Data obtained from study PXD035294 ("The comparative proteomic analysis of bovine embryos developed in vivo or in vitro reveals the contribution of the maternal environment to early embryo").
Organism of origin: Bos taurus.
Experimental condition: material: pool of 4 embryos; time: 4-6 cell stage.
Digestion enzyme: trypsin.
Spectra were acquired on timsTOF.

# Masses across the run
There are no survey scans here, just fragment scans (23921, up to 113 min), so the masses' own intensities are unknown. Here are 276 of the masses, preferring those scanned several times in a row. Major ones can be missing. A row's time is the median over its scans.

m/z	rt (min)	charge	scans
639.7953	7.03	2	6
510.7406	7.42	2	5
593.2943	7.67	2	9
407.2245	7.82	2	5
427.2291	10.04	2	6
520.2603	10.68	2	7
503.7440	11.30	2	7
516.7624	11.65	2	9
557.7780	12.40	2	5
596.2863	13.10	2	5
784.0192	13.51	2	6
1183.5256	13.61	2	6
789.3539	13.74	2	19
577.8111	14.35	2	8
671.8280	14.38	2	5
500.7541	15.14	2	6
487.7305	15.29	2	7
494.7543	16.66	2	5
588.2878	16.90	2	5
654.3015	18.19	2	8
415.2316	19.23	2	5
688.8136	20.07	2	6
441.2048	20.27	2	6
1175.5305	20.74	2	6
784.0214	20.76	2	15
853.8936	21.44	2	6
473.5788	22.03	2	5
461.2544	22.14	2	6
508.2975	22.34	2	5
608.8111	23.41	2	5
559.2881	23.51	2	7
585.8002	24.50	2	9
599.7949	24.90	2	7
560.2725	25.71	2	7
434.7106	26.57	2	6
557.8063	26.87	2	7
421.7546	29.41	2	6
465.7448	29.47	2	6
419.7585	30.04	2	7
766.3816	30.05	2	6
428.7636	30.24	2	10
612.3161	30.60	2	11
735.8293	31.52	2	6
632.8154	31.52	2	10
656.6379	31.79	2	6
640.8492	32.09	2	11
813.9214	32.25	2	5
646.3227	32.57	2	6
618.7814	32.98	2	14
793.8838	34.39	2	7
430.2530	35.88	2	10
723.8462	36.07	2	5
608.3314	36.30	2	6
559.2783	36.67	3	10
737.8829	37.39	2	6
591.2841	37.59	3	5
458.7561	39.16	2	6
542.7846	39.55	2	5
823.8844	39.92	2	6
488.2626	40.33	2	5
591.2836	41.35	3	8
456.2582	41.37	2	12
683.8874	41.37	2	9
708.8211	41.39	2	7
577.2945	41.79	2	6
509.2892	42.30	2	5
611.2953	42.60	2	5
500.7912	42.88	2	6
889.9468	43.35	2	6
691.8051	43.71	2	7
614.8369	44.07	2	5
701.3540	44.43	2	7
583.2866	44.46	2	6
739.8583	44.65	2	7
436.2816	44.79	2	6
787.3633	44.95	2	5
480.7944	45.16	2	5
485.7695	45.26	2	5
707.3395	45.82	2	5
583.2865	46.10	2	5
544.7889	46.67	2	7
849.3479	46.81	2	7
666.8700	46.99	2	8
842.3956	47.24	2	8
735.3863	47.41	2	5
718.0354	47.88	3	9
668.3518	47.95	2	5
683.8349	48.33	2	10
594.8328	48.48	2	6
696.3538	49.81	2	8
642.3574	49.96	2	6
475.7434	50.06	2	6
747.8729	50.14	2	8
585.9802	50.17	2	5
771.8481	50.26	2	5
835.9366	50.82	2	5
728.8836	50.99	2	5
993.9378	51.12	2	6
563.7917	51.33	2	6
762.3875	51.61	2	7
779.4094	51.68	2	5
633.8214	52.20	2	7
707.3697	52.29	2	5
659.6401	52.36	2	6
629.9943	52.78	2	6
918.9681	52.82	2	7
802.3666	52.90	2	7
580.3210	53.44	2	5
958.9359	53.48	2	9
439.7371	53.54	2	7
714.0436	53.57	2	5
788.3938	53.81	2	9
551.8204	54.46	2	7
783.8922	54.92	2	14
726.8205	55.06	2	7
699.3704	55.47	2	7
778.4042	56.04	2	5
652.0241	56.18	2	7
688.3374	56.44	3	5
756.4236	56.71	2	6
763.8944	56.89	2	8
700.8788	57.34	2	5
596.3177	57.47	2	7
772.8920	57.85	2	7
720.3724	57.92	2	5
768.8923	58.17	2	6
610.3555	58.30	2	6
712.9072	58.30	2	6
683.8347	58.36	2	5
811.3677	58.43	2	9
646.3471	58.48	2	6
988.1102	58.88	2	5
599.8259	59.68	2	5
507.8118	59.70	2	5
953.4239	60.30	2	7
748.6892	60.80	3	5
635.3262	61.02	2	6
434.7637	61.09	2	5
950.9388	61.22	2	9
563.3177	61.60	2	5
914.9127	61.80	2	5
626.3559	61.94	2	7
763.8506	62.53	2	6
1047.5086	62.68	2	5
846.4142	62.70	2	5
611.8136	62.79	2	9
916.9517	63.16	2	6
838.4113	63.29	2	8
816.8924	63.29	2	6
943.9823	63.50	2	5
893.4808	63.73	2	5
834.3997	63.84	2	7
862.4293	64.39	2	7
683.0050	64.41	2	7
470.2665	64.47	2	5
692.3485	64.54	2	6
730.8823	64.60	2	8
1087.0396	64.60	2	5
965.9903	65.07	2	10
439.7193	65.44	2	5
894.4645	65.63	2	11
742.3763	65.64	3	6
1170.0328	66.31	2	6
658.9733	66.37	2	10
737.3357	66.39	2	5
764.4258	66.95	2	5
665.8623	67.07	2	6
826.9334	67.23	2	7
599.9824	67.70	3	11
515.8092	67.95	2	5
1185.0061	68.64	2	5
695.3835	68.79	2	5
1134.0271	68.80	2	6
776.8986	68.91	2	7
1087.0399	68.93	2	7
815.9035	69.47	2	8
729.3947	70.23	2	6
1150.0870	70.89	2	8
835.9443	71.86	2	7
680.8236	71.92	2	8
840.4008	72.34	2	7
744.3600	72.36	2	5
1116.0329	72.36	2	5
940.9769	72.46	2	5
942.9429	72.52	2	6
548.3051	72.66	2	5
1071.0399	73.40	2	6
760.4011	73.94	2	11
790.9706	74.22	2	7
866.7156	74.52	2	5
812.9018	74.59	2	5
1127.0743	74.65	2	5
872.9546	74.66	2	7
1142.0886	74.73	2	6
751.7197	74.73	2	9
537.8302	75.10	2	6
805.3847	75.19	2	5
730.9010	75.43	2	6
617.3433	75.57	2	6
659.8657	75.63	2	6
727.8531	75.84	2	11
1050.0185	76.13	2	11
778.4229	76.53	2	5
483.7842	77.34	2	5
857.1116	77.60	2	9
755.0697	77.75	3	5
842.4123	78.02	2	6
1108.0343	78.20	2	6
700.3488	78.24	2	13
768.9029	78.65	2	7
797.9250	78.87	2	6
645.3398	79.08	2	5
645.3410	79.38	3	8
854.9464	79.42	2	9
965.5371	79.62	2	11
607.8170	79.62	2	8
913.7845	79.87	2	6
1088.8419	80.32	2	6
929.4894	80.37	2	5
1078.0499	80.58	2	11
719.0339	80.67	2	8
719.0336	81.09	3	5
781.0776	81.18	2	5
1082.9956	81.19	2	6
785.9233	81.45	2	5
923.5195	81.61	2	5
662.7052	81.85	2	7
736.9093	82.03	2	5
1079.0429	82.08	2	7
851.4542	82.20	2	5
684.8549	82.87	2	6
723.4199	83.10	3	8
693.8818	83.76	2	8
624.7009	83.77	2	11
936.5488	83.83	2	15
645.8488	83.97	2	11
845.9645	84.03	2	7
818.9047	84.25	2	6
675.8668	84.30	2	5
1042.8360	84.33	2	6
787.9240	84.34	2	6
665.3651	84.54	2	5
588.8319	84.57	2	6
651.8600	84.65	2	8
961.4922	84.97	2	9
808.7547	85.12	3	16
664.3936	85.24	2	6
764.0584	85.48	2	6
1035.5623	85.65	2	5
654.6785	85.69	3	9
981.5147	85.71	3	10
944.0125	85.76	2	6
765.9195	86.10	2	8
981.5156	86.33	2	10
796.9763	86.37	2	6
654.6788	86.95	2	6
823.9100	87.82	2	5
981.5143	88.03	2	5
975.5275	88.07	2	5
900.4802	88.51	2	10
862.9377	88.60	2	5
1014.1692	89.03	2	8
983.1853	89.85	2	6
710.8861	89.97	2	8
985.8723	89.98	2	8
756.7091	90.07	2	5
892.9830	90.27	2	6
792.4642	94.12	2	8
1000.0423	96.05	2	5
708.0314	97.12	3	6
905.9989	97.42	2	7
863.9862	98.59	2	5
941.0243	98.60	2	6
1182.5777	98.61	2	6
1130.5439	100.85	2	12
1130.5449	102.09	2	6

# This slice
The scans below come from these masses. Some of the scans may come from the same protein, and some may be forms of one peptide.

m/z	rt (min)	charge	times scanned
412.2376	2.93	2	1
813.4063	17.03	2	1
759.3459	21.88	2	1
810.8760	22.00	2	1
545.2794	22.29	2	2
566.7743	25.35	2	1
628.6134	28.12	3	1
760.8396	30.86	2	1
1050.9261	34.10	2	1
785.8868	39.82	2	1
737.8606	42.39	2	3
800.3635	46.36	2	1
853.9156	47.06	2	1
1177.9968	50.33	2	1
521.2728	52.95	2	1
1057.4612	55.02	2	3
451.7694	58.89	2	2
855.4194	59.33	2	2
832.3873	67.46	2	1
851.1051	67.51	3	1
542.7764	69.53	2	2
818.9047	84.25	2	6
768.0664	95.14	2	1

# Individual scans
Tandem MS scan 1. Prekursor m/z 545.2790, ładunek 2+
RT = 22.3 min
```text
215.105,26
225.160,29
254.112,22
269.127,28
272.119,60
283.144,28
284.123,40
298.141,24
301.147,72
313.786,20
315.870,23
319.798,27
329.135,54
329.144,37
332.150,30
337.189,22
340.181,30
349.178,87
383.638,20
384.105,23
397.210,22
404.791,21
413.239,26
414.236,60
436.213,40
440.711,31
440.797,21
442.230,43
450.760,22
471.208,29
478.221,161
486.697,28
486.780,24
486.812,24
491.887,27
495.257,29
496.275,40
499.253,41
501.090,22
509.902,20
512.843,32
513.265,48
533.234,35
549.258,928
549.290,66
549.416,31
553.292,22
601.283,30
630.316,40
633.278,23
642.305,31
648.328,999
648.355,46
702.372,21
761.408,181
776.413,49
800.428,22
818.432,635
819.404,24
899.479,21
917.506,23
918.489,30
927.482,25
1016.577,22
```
Assigned peaks:
mz,ion
349.178,y3
478.221,y4
549.258,y5
648.328,y6
761.408,y7
818.432,y8
917.506,y9
272.119,b3
329.144,b4
442.230,b5
332.150,y3-NH3
630.316,y6-H2O
800.428,y8-H2O
899.479,y9-H2O
254.112,b3-H2O
301.147,a4
413.239,LVAE internal
Best candidate: GDVGLVAESSR
Confidence: very strong, 99%
From: DNA ligase (LIG1, A0A3S5ZPU0)

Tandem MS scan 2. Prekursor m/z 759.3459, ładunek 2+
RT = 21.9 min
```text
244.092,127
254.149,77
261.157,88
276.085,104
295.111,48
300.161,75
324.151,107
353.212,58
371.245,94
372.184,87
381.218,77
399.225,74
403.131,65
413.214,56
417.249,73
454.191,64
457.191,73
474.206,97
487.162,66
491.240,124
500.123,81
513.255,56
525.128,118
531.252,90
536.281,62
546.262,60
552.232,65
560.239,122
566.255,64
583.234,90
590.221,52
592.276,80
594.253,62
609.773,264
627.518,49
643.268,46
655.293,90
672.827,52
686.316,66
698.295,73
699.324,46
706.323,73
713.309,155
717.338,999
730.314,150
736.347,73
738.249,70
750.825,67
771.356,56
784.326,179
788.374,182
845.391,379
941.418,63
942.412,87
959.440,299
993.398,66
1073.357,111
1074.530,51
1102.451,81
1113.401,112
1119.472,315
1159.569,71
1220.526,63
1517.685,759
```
Assigned peaks:
mz,ion
261.157,y2
491.240,y4
717.338,y6
788.374,y7
845.391,y8
959.440,y9
1119.472,y10
560.239,y10^2
609.773,y11^2
399.225,b4
730.314,b7
372.184,y3-H2O
699.324,y6-H2O
771.356,y7-NH3
941.418,y9-H2O
942.412,y9-NH3
1102.451,y10-NH3
686.316,y13-NH3^2
381.218,b4-H2O
655.293,b6-H2O
784.326,b8-NH3
750.825,precursor-NH3^2
1517.685,precursor
244.092,EN internal
457.191,PETE internal
Best candidate: EGLVC[+57.0215]NGAPETENK
Confidence: very strong, 99%
From: phosphatidylinositol-3,5-bisphosphate 3-phosphatase (MTMR3, A0A3Q1MNY6)

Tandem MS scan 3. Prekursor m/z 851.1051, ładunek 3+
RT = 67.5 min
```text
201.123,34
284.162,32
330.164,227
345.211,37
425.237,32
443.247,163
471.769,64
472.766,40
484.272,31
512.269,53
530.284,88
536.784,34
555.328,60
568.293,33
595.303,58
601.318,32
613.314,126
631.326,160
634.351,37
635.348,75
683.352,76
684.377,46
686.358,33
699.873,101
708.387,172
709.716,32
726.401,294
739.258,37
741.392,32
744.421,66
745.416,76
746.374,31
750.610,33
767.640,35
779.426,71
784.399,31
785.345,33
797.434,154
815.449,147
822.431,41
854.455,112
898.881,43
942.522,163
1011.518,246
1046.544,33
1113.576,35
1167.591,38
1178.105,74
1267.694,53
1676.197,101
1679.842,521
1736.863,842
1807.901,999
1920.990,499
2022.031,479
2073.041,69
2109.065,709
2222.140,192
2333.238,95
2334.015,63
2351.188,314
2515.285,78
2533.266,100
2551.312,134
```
Assigned peaks:
mz,ion
345.211,y3
942.522,y9
471.769,y9^2
1267.694,y12
634.351,y12^2
1679.842,y16
1736.863,y17
1807.901,y18
1920.990,y19
1011.518,y20^2
2109.065,y21
2222.140,y22
741.392,y22^3
2351.188,y23
784.399,y23^3
201.123,b2
330.164,b3
443.247,b4
530.284,b5
631.326,b6
744.421,b7
815.449,b8
1167.591,y23-NH3^2
425.237,b4-H2O
512.269,b5-H2O
613.314,b6-H2O
726.401,b7-H2O
797.434,b8-H2O
854.455,b9-H2O
2551.312,precursor
Best candidate: SLELSTLAGPGEEPVEPDSLGKPTK
Confidence: very strong, 99%
From: phosphatidylinositol-3,5-bisphosphate 3-phosphatase (MTMR3, A0A3Q1MNY6)

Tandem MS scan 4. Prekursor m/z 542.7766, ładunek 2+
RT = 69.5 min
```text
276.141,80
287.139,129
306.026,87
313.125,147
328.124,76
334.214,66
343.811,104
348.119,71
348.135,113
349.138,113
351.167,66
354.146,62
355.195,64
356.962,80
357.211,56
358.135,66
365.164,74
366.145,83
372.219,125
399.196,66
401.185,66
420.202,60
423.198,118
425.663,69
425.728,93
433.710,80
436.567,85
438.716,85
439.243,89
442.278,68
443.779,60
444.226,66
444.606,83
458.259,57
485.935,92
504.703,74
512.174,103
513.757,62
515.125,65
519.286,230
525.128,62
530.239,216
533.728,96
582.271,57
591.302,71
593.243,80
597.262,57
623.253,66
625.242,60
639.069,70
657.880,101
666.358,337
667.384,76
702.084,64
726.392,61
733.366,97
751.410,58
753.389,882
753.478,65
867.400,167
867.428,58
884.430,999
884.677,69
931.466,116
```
Assigned peaks:
mz,ion
372.219,y3
519.286,y4
666.358,y5
753.389,y6
884.430,y7
355.195,y3-NH3
867.400,y7-NH3
433.710,y7-H2O^2
401.185,b4-H2O
348.135,MSF-H2O internal
366.145,MSF internal
423.198,FFQ internal
Best candidate: SIMSFFQPK
Confidence: very strong, 99%
From: DNA ligase (LIG1, A0A3S5ZPU0)

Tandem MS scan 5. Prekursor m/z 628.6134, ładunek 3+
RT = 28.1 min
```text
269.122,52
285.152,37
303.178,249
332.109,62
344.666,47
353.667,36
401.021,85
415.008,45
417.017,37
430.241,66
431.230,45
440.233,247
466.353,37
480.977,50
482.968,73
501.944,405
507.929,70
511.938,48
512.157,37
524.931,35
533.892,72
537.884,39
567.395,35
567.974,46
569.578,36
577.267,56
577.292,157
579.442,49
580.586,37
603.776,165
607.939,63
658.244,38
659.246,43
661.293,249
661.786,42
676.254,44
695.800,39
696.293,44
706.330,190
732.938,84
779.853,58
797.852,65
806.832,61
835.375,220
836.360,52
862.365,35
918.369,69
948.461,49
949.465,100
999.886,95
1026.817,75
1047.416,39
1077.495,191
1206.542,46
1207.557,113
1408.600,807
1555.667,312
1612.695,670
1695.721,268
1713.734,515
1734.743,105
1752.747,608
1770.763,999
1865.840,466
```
Assigned peaks:
mz,ion
303.178,y2
440.233,y3
577.292,y4
706.330,y5
353.667,y5^2
835.375,y6
948.461,y7
1077.495,y8
1206.542,y9
603.776,y9^2
661.293,y10^2
1408.600,y11
1555.667,y12
1612.695,y13
1713.734,y14
1770.763,y15
344.666,y5-H2O^2
695.800,y11-H2O^2
696.293,y11-NH3^2
797.852,y13-H2O^2
1695.721,y14-H2O
1752.747,y15-H2O
918.369,b9-H2O
332.109,SDE internal
Best candidate: LGTGFSDEELEEHHQR
Confidence: strong, 90%
From: DNA ligase (LIG1, A0A3S5ZPU0)

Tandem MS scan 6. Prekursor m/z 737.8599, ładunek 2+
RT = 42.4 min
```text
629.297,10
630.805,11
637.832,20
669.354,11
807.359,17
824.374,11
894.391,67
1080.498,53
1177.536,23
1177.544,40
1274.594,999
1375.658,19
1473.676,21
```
Assigned peaks:
mz,ion
807.359,y7
894.391,y8
1080.498,y10
1177.544,y11
1274.594,y12
Best candidate: VTPPSVSGSPDFER
Confidence: strong, 90%
From: Microsomal glutathione S-transferase 2 (MGST2, Q2KJG4)

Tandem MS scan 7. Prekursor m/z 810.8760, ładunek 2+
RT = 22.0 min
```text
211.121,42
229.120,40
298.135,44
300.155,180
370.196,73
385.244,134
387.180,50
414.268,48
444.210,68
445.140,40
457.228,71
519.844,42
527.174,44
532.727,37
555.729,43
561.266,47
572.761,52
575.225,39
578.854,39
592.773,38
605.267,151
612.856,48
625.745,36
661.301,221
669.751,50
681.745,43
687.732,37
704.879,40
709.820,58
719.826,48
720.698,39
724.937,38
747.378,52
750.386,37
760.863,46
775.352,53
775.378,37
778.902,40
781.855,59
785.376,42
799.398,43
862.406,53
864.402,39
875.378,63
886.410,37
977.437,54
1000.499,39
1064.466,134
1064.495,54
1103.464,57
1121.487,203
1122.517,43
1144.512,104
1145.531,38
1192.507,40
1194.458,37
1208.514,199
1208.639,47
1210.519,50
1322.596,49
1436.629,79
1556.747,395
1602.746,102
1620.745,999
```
Assigned peaks:
mz,ion
747.378,y6
862.406,y7
977.437,y8
1064.466,y9
1121.487,y10
1208.514,y11
661.301,y12^2
1436.629,y13
775.352,y14^2
300.155,b3
1103.464,y10-H2O
1144.512,y11-CH4SO
709.820,y13-H2O^2
1620.745,precursor
Best candidate: ALDISGSDDEM[+15.9949]ARPK
Confidence: very strong, 99%
From: Acylamino-acid-releasing enzyme (APEH, P80227)

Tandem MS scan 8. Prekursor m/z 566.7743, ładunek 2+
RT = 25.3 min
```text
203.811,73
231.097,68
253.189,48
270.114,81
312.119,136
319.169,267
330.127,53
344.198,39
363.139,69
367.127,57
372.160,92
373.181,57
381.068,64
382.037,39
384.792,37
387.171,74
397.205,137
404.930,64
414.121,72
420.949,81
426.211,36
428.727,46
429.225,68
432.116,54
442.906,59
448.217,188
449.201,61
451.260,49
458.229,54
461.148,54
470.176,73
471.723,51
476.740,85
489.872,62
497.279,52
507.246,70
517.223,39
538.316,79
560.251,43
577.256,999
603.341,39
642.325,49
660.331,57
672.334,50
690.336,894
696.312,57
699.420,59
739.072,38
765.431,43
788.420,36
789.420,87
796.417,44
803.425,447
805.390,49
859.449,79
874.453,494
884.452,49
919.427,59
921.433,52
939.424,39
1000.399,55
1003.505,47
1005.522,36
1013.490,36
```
Assigned peaks:
mz,ion
319.169,y3
448.217,y4
577.256,y5
690.336,y6
803.425,y7
874.453,y8
1003.505,y9
330.127,b3
672.334,y6-H2O
428.727,y8-H2O^2
429.225,y8-NH3^2
312.119,b3-H2O
231.097,a2
Best candidate: EEALLEEGSR
Confidence: very strong, 99%
From: phosphatidylinositol-3,5-bisphosphate 3-phosphatase (MTMR3, A0A3Q1MNY6)

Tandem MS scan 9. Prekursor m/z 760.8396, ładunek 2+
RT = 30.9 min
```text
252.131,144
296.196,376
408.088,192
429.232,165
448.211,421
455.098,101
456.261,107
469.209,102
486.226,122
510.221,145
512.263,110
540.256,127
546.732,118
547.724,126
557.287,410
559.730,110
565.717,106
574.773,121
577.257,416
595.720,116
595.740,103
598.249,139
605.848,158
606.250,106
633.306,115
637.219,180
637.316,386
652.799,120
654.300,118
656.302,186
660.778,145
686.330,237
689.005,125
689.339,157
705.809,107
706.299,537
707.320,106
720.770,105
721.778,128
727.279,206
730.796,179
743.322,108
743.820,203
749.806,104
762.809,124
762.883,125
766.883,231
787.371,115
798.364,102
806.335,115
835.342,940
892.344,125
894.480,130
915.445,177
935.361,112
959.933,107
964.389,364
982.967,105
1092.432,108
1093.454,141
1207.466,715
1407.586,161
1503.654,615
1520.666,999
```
Assigned peaks:
mz,ion
448.211,y4
577.257,y5
706.299,y6
835.342,y7
964.389,y8
1092.432,y9
546.732,y9^2
1207.466,y10
660.778,y11^2
1407.586,y12
429.232,b4
557.287,b5
686.330,b6
595.720,y10-NH3^2
296.196,b3-H2O
540.256,b5-NH3
798.364,b7-NH3
1520.666,precursor
Best candidate: LSLDQEEEEDASR
Confidence: very strong, 99%
From: Craniofacial development protein 2 (CFDP2, O02751)

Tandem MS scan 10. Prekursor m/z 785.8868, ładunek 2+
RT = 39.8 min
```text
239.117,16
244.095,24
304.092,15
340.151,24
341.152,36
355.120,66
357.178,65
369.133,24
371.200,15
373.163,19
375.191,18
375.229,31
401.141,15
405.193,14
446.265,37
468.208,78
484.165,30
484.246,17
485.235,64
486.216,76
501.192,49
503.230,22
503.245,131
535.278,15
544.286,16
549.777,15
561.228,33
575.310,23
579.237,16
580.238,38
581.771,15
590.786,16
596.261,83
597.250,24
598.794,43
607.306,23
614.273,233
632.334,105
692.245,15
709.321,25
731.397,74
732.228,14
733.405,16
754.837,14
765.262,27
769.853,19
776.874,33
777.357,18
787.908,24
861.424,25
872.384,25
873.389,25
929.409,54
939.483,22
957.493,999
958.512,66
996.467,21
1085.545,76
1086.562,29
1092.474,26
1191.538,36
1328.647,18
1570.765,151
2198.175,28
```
Assigned peaks:
mz,ion
375.229,y3
446.265,y4
575.310,y5
632.334,y6
731.397,y7
957.493,y9
1085.545,y10
607.306,y11^2
1328.647,y12
486.216,b4
614.273,b5
996.467,b9
939.483,y9-H2O
598.794,y11-NH3^2
340.151,b3-H2O
468.208,b4-H2O
596.261,b5-H2O
597.250,b5-NH3
776.874,precursor-H2O^2
777.357,precursor-NH3^2
1570.765,precursor
485.235,LDQQ internal
Best candidate: ELDQQPEVGEASLR
Confidence: very strong, 99%
From: phosphatidylinositol-3,5-bisphosphate 3-phosphatase (MTMR3, A0A3Q1MNY6)
Likely co-fragmented peptide: YAM[+15.9949]VYGYNAAYDR/2 at m/z 786.84, with y6 709.321, y7 872.384, y8 929.409, y10 1191.538

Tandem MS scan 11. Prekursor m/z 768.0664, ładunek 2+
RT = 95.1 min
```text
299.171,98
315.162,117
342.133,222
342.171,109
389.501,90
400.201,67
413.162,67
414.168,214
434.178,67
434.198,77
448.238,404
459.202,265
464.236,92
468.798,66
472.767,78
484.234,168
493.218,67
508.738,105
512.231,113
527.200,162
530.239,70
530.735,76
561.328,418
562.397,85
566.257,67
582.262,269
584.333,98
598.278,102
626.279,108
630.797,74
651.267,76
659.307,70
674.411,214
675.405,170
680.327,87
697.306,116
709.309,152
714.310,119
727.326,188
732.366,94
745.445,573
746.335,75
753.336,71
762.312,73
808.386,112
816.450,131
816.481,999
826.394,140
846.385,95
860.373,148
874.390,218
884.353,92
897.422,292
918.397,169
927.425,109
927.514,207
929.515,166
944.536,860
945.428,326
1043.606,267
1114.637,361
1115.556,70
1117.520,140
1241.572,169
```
Assigned peaks: no ion series assigned
Best candidate: unidentified

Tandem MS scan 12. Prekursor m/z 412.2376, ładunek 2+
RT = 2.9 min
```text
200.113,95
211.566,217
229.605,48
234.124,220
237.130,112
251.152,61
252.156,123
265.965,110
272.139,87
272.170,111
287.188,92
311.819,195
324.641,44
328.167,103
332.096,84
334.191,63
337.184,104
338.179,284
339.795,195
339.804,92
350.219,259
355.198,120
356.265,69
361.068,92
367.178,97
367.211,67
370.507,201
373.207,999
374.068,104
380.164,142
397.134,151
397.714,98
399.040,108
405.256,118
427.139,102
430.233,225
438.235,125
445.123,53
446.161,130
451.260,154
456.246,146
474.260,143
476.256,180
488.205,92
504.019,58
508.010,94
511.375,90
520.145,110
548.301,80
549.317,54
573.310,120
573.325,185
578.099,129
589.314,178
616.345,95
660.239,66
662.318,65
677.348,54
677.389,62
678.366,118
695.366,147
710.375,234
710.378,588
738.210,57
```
Assigned peaks:
mz,ion
373.207,y3
474.260,y4
573.325,y5
710.378,y6
251.152,b2
350.219,b3
451.260,b4
355.198,y3-H2O
456.246,y4-H2O
Best candidate: LHVTPEK
Confidence: very strong, 98%
From: Phosphatidylinositol-3-phosphatase SAC1 (SACM1L, A6QL88)

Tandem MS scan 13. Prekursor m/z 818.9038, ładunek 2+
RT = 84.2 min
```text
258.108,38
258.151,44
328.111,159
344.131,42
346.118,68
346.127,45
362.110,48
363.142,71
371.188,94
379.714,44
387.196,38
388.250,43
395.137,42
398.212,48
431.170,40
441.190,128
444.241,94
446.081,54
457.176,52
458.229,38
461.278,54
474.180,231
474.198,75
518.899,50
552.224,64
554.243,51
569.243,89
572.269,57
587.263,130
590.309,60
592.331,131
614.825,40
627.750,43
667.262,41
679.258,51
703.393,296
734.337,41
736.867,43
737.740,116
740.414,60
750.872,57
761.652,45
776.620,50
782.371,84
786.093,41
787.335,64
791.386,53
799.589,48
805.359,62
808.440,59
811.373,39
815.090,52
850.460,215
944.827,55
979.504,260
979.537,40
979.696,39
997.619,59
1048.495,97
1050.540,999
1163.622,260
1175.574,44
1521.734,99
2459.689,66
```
Assigned peaks:
mz,ion
590.309,y5
703.393,y6
850.460,y7
979.504,y8
1050.540,y9
1163.622,y10
474.180,b4
587.263,b5
787.335,b7
444.241,y4-NH3
328.111,b3-H2O
258.108,EQ internal
371.188,EQI internal
Best candidate: DTEQIAEFLEQSVK
Confidence: very strong, 99%
From: DNA ligase (LIG1, A0A3S5ZPU0)

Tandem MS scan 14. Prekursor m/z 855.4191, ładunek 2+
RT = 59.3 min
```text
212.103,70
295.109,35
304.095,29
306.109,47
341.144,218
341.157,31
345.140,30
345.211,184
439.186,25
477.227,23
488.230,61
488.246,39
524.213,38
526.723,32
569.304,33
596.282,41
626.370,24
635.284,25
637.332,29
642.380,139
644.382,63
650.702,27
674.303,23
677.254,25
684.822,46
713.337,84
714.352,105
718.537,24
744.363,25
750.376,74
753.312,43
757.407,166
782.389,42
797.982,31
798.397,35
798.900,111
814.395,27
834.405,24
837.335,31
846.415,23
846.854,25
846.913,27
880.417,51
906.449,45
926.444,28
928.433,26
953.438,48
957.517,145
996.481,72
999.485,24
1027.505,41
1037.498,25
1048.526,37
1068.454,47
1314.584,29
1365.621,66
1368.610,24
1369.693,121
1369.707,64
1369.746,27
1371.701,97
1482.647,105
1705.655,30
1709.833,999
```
Assigned peaks:
mz,ion
345.211,y3
642.380,y6
757.407,y7
957.517,y9
1369.693,y12
798.397,y14^2
212.103,b2
341.144,b3
753.312,b6
953.438,b8
1068.454,b9
1365.621,b12
837.335,b7-NH3
846.415,precursor-H2O^2
846.913,precursor-NH3^2
1709.833,precursor
Best candidate: NPEPWETVDPTVPTK
Confidence: very strong, 99%
From: Chromosome 10 C15orf48 homolog (C10H15orf48, A5PK67)

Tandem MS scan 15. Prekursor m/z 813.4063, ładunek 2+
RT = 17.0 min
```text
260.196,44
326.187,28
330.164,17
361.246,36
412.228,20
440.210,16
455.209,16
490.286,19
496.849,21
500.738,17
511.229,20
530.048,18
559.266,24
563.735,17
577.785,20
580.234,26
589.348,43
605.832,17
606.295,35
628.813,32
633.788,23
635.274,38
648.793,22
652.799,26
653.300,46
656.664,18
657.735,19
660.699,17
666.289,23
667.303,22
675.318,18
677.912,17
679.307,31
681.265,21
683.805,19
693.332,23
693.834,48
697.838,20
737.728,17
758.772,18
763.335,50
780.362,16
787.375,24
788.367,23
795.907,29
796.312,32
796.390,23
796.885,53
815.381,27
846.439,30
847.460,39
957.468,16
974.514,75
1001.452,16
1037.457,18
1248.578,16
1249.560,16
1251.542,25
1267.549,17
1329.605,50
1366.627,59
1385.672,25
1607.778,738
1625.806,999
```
Assigned peaks:
mz,ion
260.196,y2
361.246,y3
490.286,y4
589.348,y5
974.514,y8
780.362,b7
1037.457,b9
1366.627,b12
683.805,b12^2
440.210,b4-H2O
635.274,b6-NH3
763.335,b7-NH3
1625.806,precursor
Best candidate: QIESGHQQEVETLK
Confidence: strong, 90%
From: phosphatidylinositol-3,5-bisphosphate 3-phosphatase (MTMR3, A0A3Q1MNY6)

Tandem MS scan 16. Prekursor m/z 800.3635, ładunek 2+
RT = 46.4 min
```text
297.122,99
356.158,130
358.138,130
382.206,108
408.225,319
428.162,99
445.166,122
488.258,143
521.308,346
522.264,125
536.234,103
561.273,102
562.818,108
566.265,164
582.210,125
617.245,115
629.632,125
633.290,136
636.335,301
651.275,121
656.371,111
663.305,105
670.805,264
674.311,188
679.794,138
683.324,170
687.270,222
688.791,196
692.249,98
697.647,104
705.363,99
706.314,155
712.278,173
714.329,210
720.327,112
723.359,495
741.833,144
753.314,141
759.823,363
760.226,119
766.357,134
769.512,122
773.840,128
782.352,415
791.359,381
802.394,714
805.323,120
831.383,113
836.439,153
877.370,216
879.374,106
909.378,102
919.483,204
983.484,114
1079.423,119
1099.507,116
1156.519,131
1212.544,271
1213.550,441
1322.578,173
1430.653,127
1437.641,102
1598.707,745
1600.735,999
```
Assigned peaks:
mz,ion
408.225,y3
521.308,y4
636.335,y5
723.359,y6
983.484,y8
1212.544,y11
670.805,y12^2
714.329,y13^2
617.245,b7
877.370,b9
1079.423,b11
705.363,y6-H2O
919.483,y8-CH4SO
1322.578,b13-NH3
791.359,precursor-H2O^2
358.138,QGGD internal
Best candidate: ATSQGGDLM[+15.9949]SDLFNK
Confidence: very strong, 98%
From: WASH complex subunit 1 (WASHC1, A7Z063)

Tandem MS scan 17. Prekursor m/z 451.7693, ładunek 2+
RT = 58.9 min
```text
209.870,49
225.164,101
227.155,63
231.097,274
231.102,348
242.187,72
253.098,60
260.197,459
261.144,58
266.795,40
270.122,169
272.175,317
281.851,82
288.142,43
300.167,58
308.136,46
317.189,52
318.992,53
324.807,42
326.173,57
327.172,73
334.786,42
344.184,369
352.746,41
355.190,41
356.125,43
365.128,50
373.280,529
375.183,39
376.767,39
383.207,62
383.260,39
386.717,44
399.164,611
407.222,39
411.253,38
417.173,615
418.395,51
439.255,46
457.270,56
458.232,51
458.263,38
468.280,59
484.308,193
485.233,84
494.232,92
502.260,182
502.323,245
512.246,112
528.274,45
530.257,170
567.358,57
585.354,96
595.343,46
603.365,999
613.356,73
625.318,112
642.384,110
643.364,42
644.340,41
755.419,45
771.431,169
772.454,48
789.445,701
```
Assigned peaks:
mz,ion
260.197,y2
373.280,y3
502.323,y4
603.365,y5
789.445,y6
300.167,b2
530.257,b4
242.187,y2-H2O
484.308,y4-H2O
585.354,y5-H2O
771.431,y6-H2O
386.717,y6-NH3^2
383.207,b3-H2O
512.246,b4-H2O
272.175,a2
502.260,a4
231.097,TE internal
399.164,WTE-H2O internal
417.173,WTE internal
Best candidate: LWTEILK
Confidence: very strong, 99%
From: E3 ubiquitin-protein ligase UHRF1 (UHRF1, A7E320)

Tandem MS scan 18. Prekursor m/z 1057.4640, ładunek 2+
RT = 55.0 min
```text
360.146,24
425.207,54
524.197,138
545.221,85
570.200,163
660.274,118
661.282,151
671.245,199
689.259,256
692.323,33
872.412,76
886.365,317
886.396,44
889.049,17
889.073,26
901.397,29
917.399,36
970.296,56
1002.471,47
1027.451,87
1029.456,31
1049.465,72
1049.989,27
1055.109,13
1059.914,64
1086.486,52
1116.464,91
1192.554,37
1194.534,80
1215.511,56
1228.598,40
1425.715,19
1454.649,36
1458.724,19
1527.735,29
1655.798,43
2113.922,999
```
Assigned peaks:
mz,ion
660.274,y6
886.365,y8
1086.486,y10
1215.511,y11
689.259,b6
1454.649,b13
545.221,y5-H2O
570.200,b5-H2O
671.245,b6-H2O
360.146,a3
2113.922,precursor
Best candidate: EEEAETPIESLPEPEGDDK
Confidence: weak, 60%
From: DNA ligase (LIG1, A0A3S5ZPU0), if the peptide is right

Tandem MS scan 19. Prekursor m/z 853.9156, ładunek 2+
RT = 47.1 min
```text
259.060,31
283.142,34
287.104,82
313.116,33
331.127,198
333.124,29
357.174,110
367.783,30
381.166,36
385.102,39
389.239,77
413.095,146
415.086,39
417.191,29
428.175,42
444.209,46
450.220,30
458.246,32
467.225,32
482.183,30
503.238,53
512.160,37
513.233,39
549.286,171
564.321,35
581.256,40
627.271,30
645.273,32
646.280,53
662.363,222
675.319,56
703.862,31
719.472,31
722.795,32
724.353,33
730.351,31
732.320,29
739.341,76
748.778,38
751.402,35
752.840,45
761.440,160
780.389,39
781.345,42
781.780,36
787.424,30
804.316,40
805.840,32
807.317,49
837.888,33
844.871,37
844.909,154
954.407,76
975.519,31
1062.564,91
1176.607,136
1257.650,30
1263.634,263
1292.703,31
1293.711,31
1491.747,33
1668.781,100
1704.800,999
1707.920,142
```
Assigned peaks:
mz,ion
450.220,y4
549.286,y5
662.363,y6
761.440,y7
975.519,y9
1062.564,y10
1176.607,y11
1263.634,y12
1491.747,y14
331.127,b3
444.209,b4
645.273,b6
732.320,b7
1257.650,b12
313.116,b3-H2O
513.233,b5-H2O
627.271,b6-H2O
844.909,precursor-H2O^2
Best candidate: NTDLSNSDVVIVESSK
Confidence: strong, 90%
From: Chromatin assembly factor 1 subunit A (CHAF1A, A6QLA6)

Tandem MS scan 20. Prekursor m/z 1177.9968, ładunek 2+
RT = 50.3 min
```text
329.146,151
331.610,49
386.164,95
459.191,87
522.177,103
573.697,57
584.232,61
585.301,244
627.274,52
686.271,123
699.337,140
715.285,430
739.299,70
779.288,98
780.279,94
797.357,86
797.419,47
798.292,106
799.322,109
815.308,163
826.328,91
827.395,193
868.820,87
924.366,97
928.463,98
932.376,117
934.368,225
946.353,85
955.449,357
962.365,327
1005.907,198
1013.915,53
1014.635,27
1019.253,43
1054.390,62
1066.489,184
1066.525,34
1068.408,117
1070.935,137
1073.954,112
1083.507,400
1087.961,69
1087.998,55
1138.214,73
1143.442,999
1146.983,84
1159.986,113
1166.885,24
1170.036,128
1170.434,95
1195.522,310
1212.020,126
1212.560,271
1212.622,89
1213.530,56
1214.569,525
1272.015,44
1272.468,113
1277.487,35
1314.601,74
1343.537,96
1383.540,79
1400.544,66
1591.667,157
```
Assigned peaks:
mz,ion
329.146,y2
715.285,y5
1143.442,y9
1272.468,y10
1343.537,y11
1400.544,y12
585.301,b5
699.337,b6
827.395,b7
955.449,b8
1083.507,b10
1212.560,b11
826.328,y6-H2O
1383.540,y12-NH3
1066.489,b10-NH3
1195.522,b11-NH3
386.164,QGAE internal
Best candidate: QSQIQNQQGAEPDSEQEEFY
Confidence: strong, 90%
From: DNA ligase (LIG1, A0A3S5ZPU0)

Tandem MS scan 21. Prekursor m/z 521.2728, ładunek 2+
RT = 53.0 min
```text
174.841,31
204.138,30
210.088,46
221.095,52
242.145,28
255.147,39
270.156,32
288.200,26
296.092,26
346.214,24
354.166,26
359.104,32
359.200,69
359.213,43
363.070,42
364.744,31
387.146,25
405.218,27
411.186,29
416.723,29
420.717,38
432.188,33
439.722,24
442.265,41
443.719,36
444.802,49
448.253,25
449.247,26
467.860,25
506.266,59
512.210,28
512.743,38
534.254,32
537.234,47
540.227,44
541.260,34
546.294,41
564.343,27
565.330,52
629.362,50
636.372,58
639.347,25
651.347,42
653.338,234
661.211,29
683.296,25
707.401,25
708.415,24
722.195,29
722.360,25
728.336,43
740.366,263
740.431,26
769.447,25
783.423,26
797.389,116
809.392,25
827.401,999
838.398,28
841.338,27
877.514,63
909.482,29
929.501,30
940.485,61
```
Assigned peaks:
mz,ion
359.200,y3
506.266,y4
653.338,y5
740.366,y6
827.401,y7
940.485,y8
255.147,y2-NH3
722.360,y6-H2O
809.392,y7-H2O
Best candidate: TLSSFFSPR
Confidence: very strong, 99%
From: DNA ligase (LIG1, A0A3S5ZPU0)

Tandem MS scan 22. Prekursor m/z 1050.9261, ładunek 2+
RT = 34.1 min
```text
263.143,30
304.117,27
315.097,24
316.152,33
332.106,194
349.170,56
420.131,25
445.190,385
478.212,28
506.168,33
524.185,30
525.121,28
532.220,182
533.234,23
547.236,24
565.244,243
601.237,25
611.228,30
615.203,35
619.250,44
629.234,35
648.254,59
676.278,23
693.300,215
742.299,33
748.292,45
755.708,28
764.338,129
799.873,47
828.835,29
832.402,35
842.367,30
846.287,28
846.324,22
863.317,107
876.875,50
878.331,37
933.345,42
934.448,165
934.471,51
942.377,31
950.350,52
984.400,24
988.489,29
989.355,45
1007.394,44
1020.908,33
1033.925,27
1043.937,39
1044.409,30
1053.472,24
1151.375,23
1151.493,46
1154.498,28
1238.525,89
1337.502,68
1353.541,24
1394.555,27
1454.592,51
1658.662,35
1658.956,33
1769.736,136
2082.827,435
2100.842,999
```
Assigned peaks:
mz,ion
349.170,y3
478.212,y4
565.244,y5
693.300,y6
764.338,y7
934.448,y9
1151.493,y11
1238.525,y12
1353.541,y13
1454.592,y14
828.835,y16^2
1769.736,y17
332.106,b3
445.190,b4
532.220,b5
748.292,b7
863.317,b8
950.350,b9
1337.502,b13
547.236,y5-H2O
676.278,y6-NH3
984.400,y19-H2O^2
629.234,b6-H2O
989.355,b10-H2O
304.117,a3
2100.842,precursor
Best candidate: DSELSDTDSGC[+57.0215]GLAQSESDK
Confidence: very strong, 99%
From: E3 ubiquitin-protein ligase UHRF1 (UHRF1, A7E320)

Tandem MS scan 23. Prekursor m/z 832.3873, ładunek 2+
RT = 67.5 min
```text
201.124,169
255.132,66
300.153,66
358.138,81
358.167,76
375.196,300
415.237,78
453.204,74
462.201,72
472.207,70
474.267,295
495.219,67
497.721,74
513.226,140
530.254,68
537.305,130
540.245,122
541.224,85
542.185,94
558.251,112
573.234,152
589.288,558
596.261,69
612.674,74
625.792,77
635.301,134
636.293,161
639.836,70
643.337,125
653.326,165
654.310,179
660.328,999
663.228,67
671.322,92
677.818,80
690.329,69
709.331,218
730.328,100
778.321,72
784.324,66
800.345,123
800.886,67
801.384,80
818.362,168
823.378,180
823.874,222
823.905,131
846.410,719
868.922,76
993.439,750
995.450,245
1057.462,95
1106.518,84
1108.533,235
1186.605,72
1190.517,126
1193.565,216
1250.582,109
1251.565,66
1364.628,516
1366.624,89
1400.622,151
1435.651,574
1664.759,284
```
Assigned peaks:
mz,ion
375.196,y3
474.267,y4
589.288,y5
660.328,y6
846.410,y7
993.439,y8
1106.518,y9
1193.565,y10
1250.582,y11
625.792,y11^2
1364.628,y12
1435.651,y13
300.153,b3
558.251,b6
671.322,b7
818.362,b8
1190.517,b11
358.167,y3-NH3
709.331,y13-H2O^2
453.204,b5-H2O
540.245,b6-H2O
541.224,b6-NH3
653.326,b7-H2O
654.310,b7-NH3
800.345,b8-H2O
1057.462,b10-H2O
1400.622,b13-H2O
201.124,a2
530.254,a6
643.337,a7
823.378,precursor-H2O^2
823.874,precursor-NH3^2
Best candidate: DLANGSIM[+15.9949]WADVEAR
Confidence: very strong, 99%
From: Glycine--tRNA ligase (GARS1, A5D7A2)

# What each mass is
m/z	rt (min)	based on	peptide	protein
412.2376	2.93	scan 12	LHVTPEK	SACM1L
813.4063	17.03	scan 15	QIESGHQQEVETLK	MTMR3
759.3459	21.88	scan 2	EGLVC[+57.0215]NGAPETENK	MTMR3
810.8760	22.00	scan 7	ALDISGSDDEM[+15.9949]ARPK	APEH
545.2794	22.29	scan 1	GDVGLVAESSR	LIG1
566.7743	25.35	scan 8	EEALLEEGSR	MTMR3
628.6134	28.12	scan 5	LGTGFSDEELEEHHQR	LIG1
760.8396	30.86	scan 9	LSLDQEEEEDASR	CFDP2
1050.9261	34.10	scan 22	DSELSDTDSGC[+57.0215]GLAQSESDK	UHRF1
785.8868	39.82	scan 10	ELDQQPEVGEASLR	MTMR3
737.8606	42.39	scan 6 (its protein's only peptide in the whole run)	VTPPSVSGSPDFER	MGST2 (rests on one peptide)
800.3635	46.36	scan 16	ATSQGGDLM[+15.9949]SDLFNK	WASHC1
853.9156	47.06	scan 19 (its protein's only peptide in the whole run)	NTDLSNSDVVIVESSK	CHAF1A (rests on one peptide)
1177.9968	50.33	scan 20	QSQIQNQQGAEPDSEQEEFY	LIG1
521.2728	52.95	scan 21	TLSSFFSPR	LIG1
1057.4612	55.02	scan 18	EEEAETPIESLPEPEGDDK (uncertain)	LIG1, if the peptide is right
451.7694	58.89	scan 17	LWTEILK	UHRF1
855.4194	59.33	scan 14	NPEPWETVDPTVPTK	C10H15orf48
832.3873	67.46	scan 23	DLANGSIM[+15.9949]WADVEAR	GARS1
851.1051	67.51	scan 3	SLELSTLAGPGEEPVEPDSLGKPTK	MTMR3
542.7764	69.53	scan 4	SIMSFFQPK	LIG1
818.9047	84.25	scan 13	DTEQIAEFLEQSVK	LIG1
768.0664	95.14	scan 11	no label	-

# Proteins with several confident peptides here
- Scans 1, 4, 5, 13, 20 and 21: 6 peptides of DNA ligase (LIG1, A0A3S5ZPU0). These scans cover residues 156-164, 377-385, 526-536, 852-865, 945-960 and 1049-1068 of its 1068 residues. Scan 18 may belong here too.
- Scans 2, 3, 8, 10 and 15: 5 peptides of phosphatidylinositol-3,5-bisphosphate 3-phosphatase (MTMR3, A0A3Q1MNY6). These scans cover residues 647-671, 716-725, 735-748, 918-931 and 1027-1040 of its 1201 residues.
- Scans 17 and 22: 2 peptides of E3 ubiquitin-protein ligase UHRF1 (UHRF1, A7E320). These scans cover residues 94-113 and 693-699 of its 786 residues.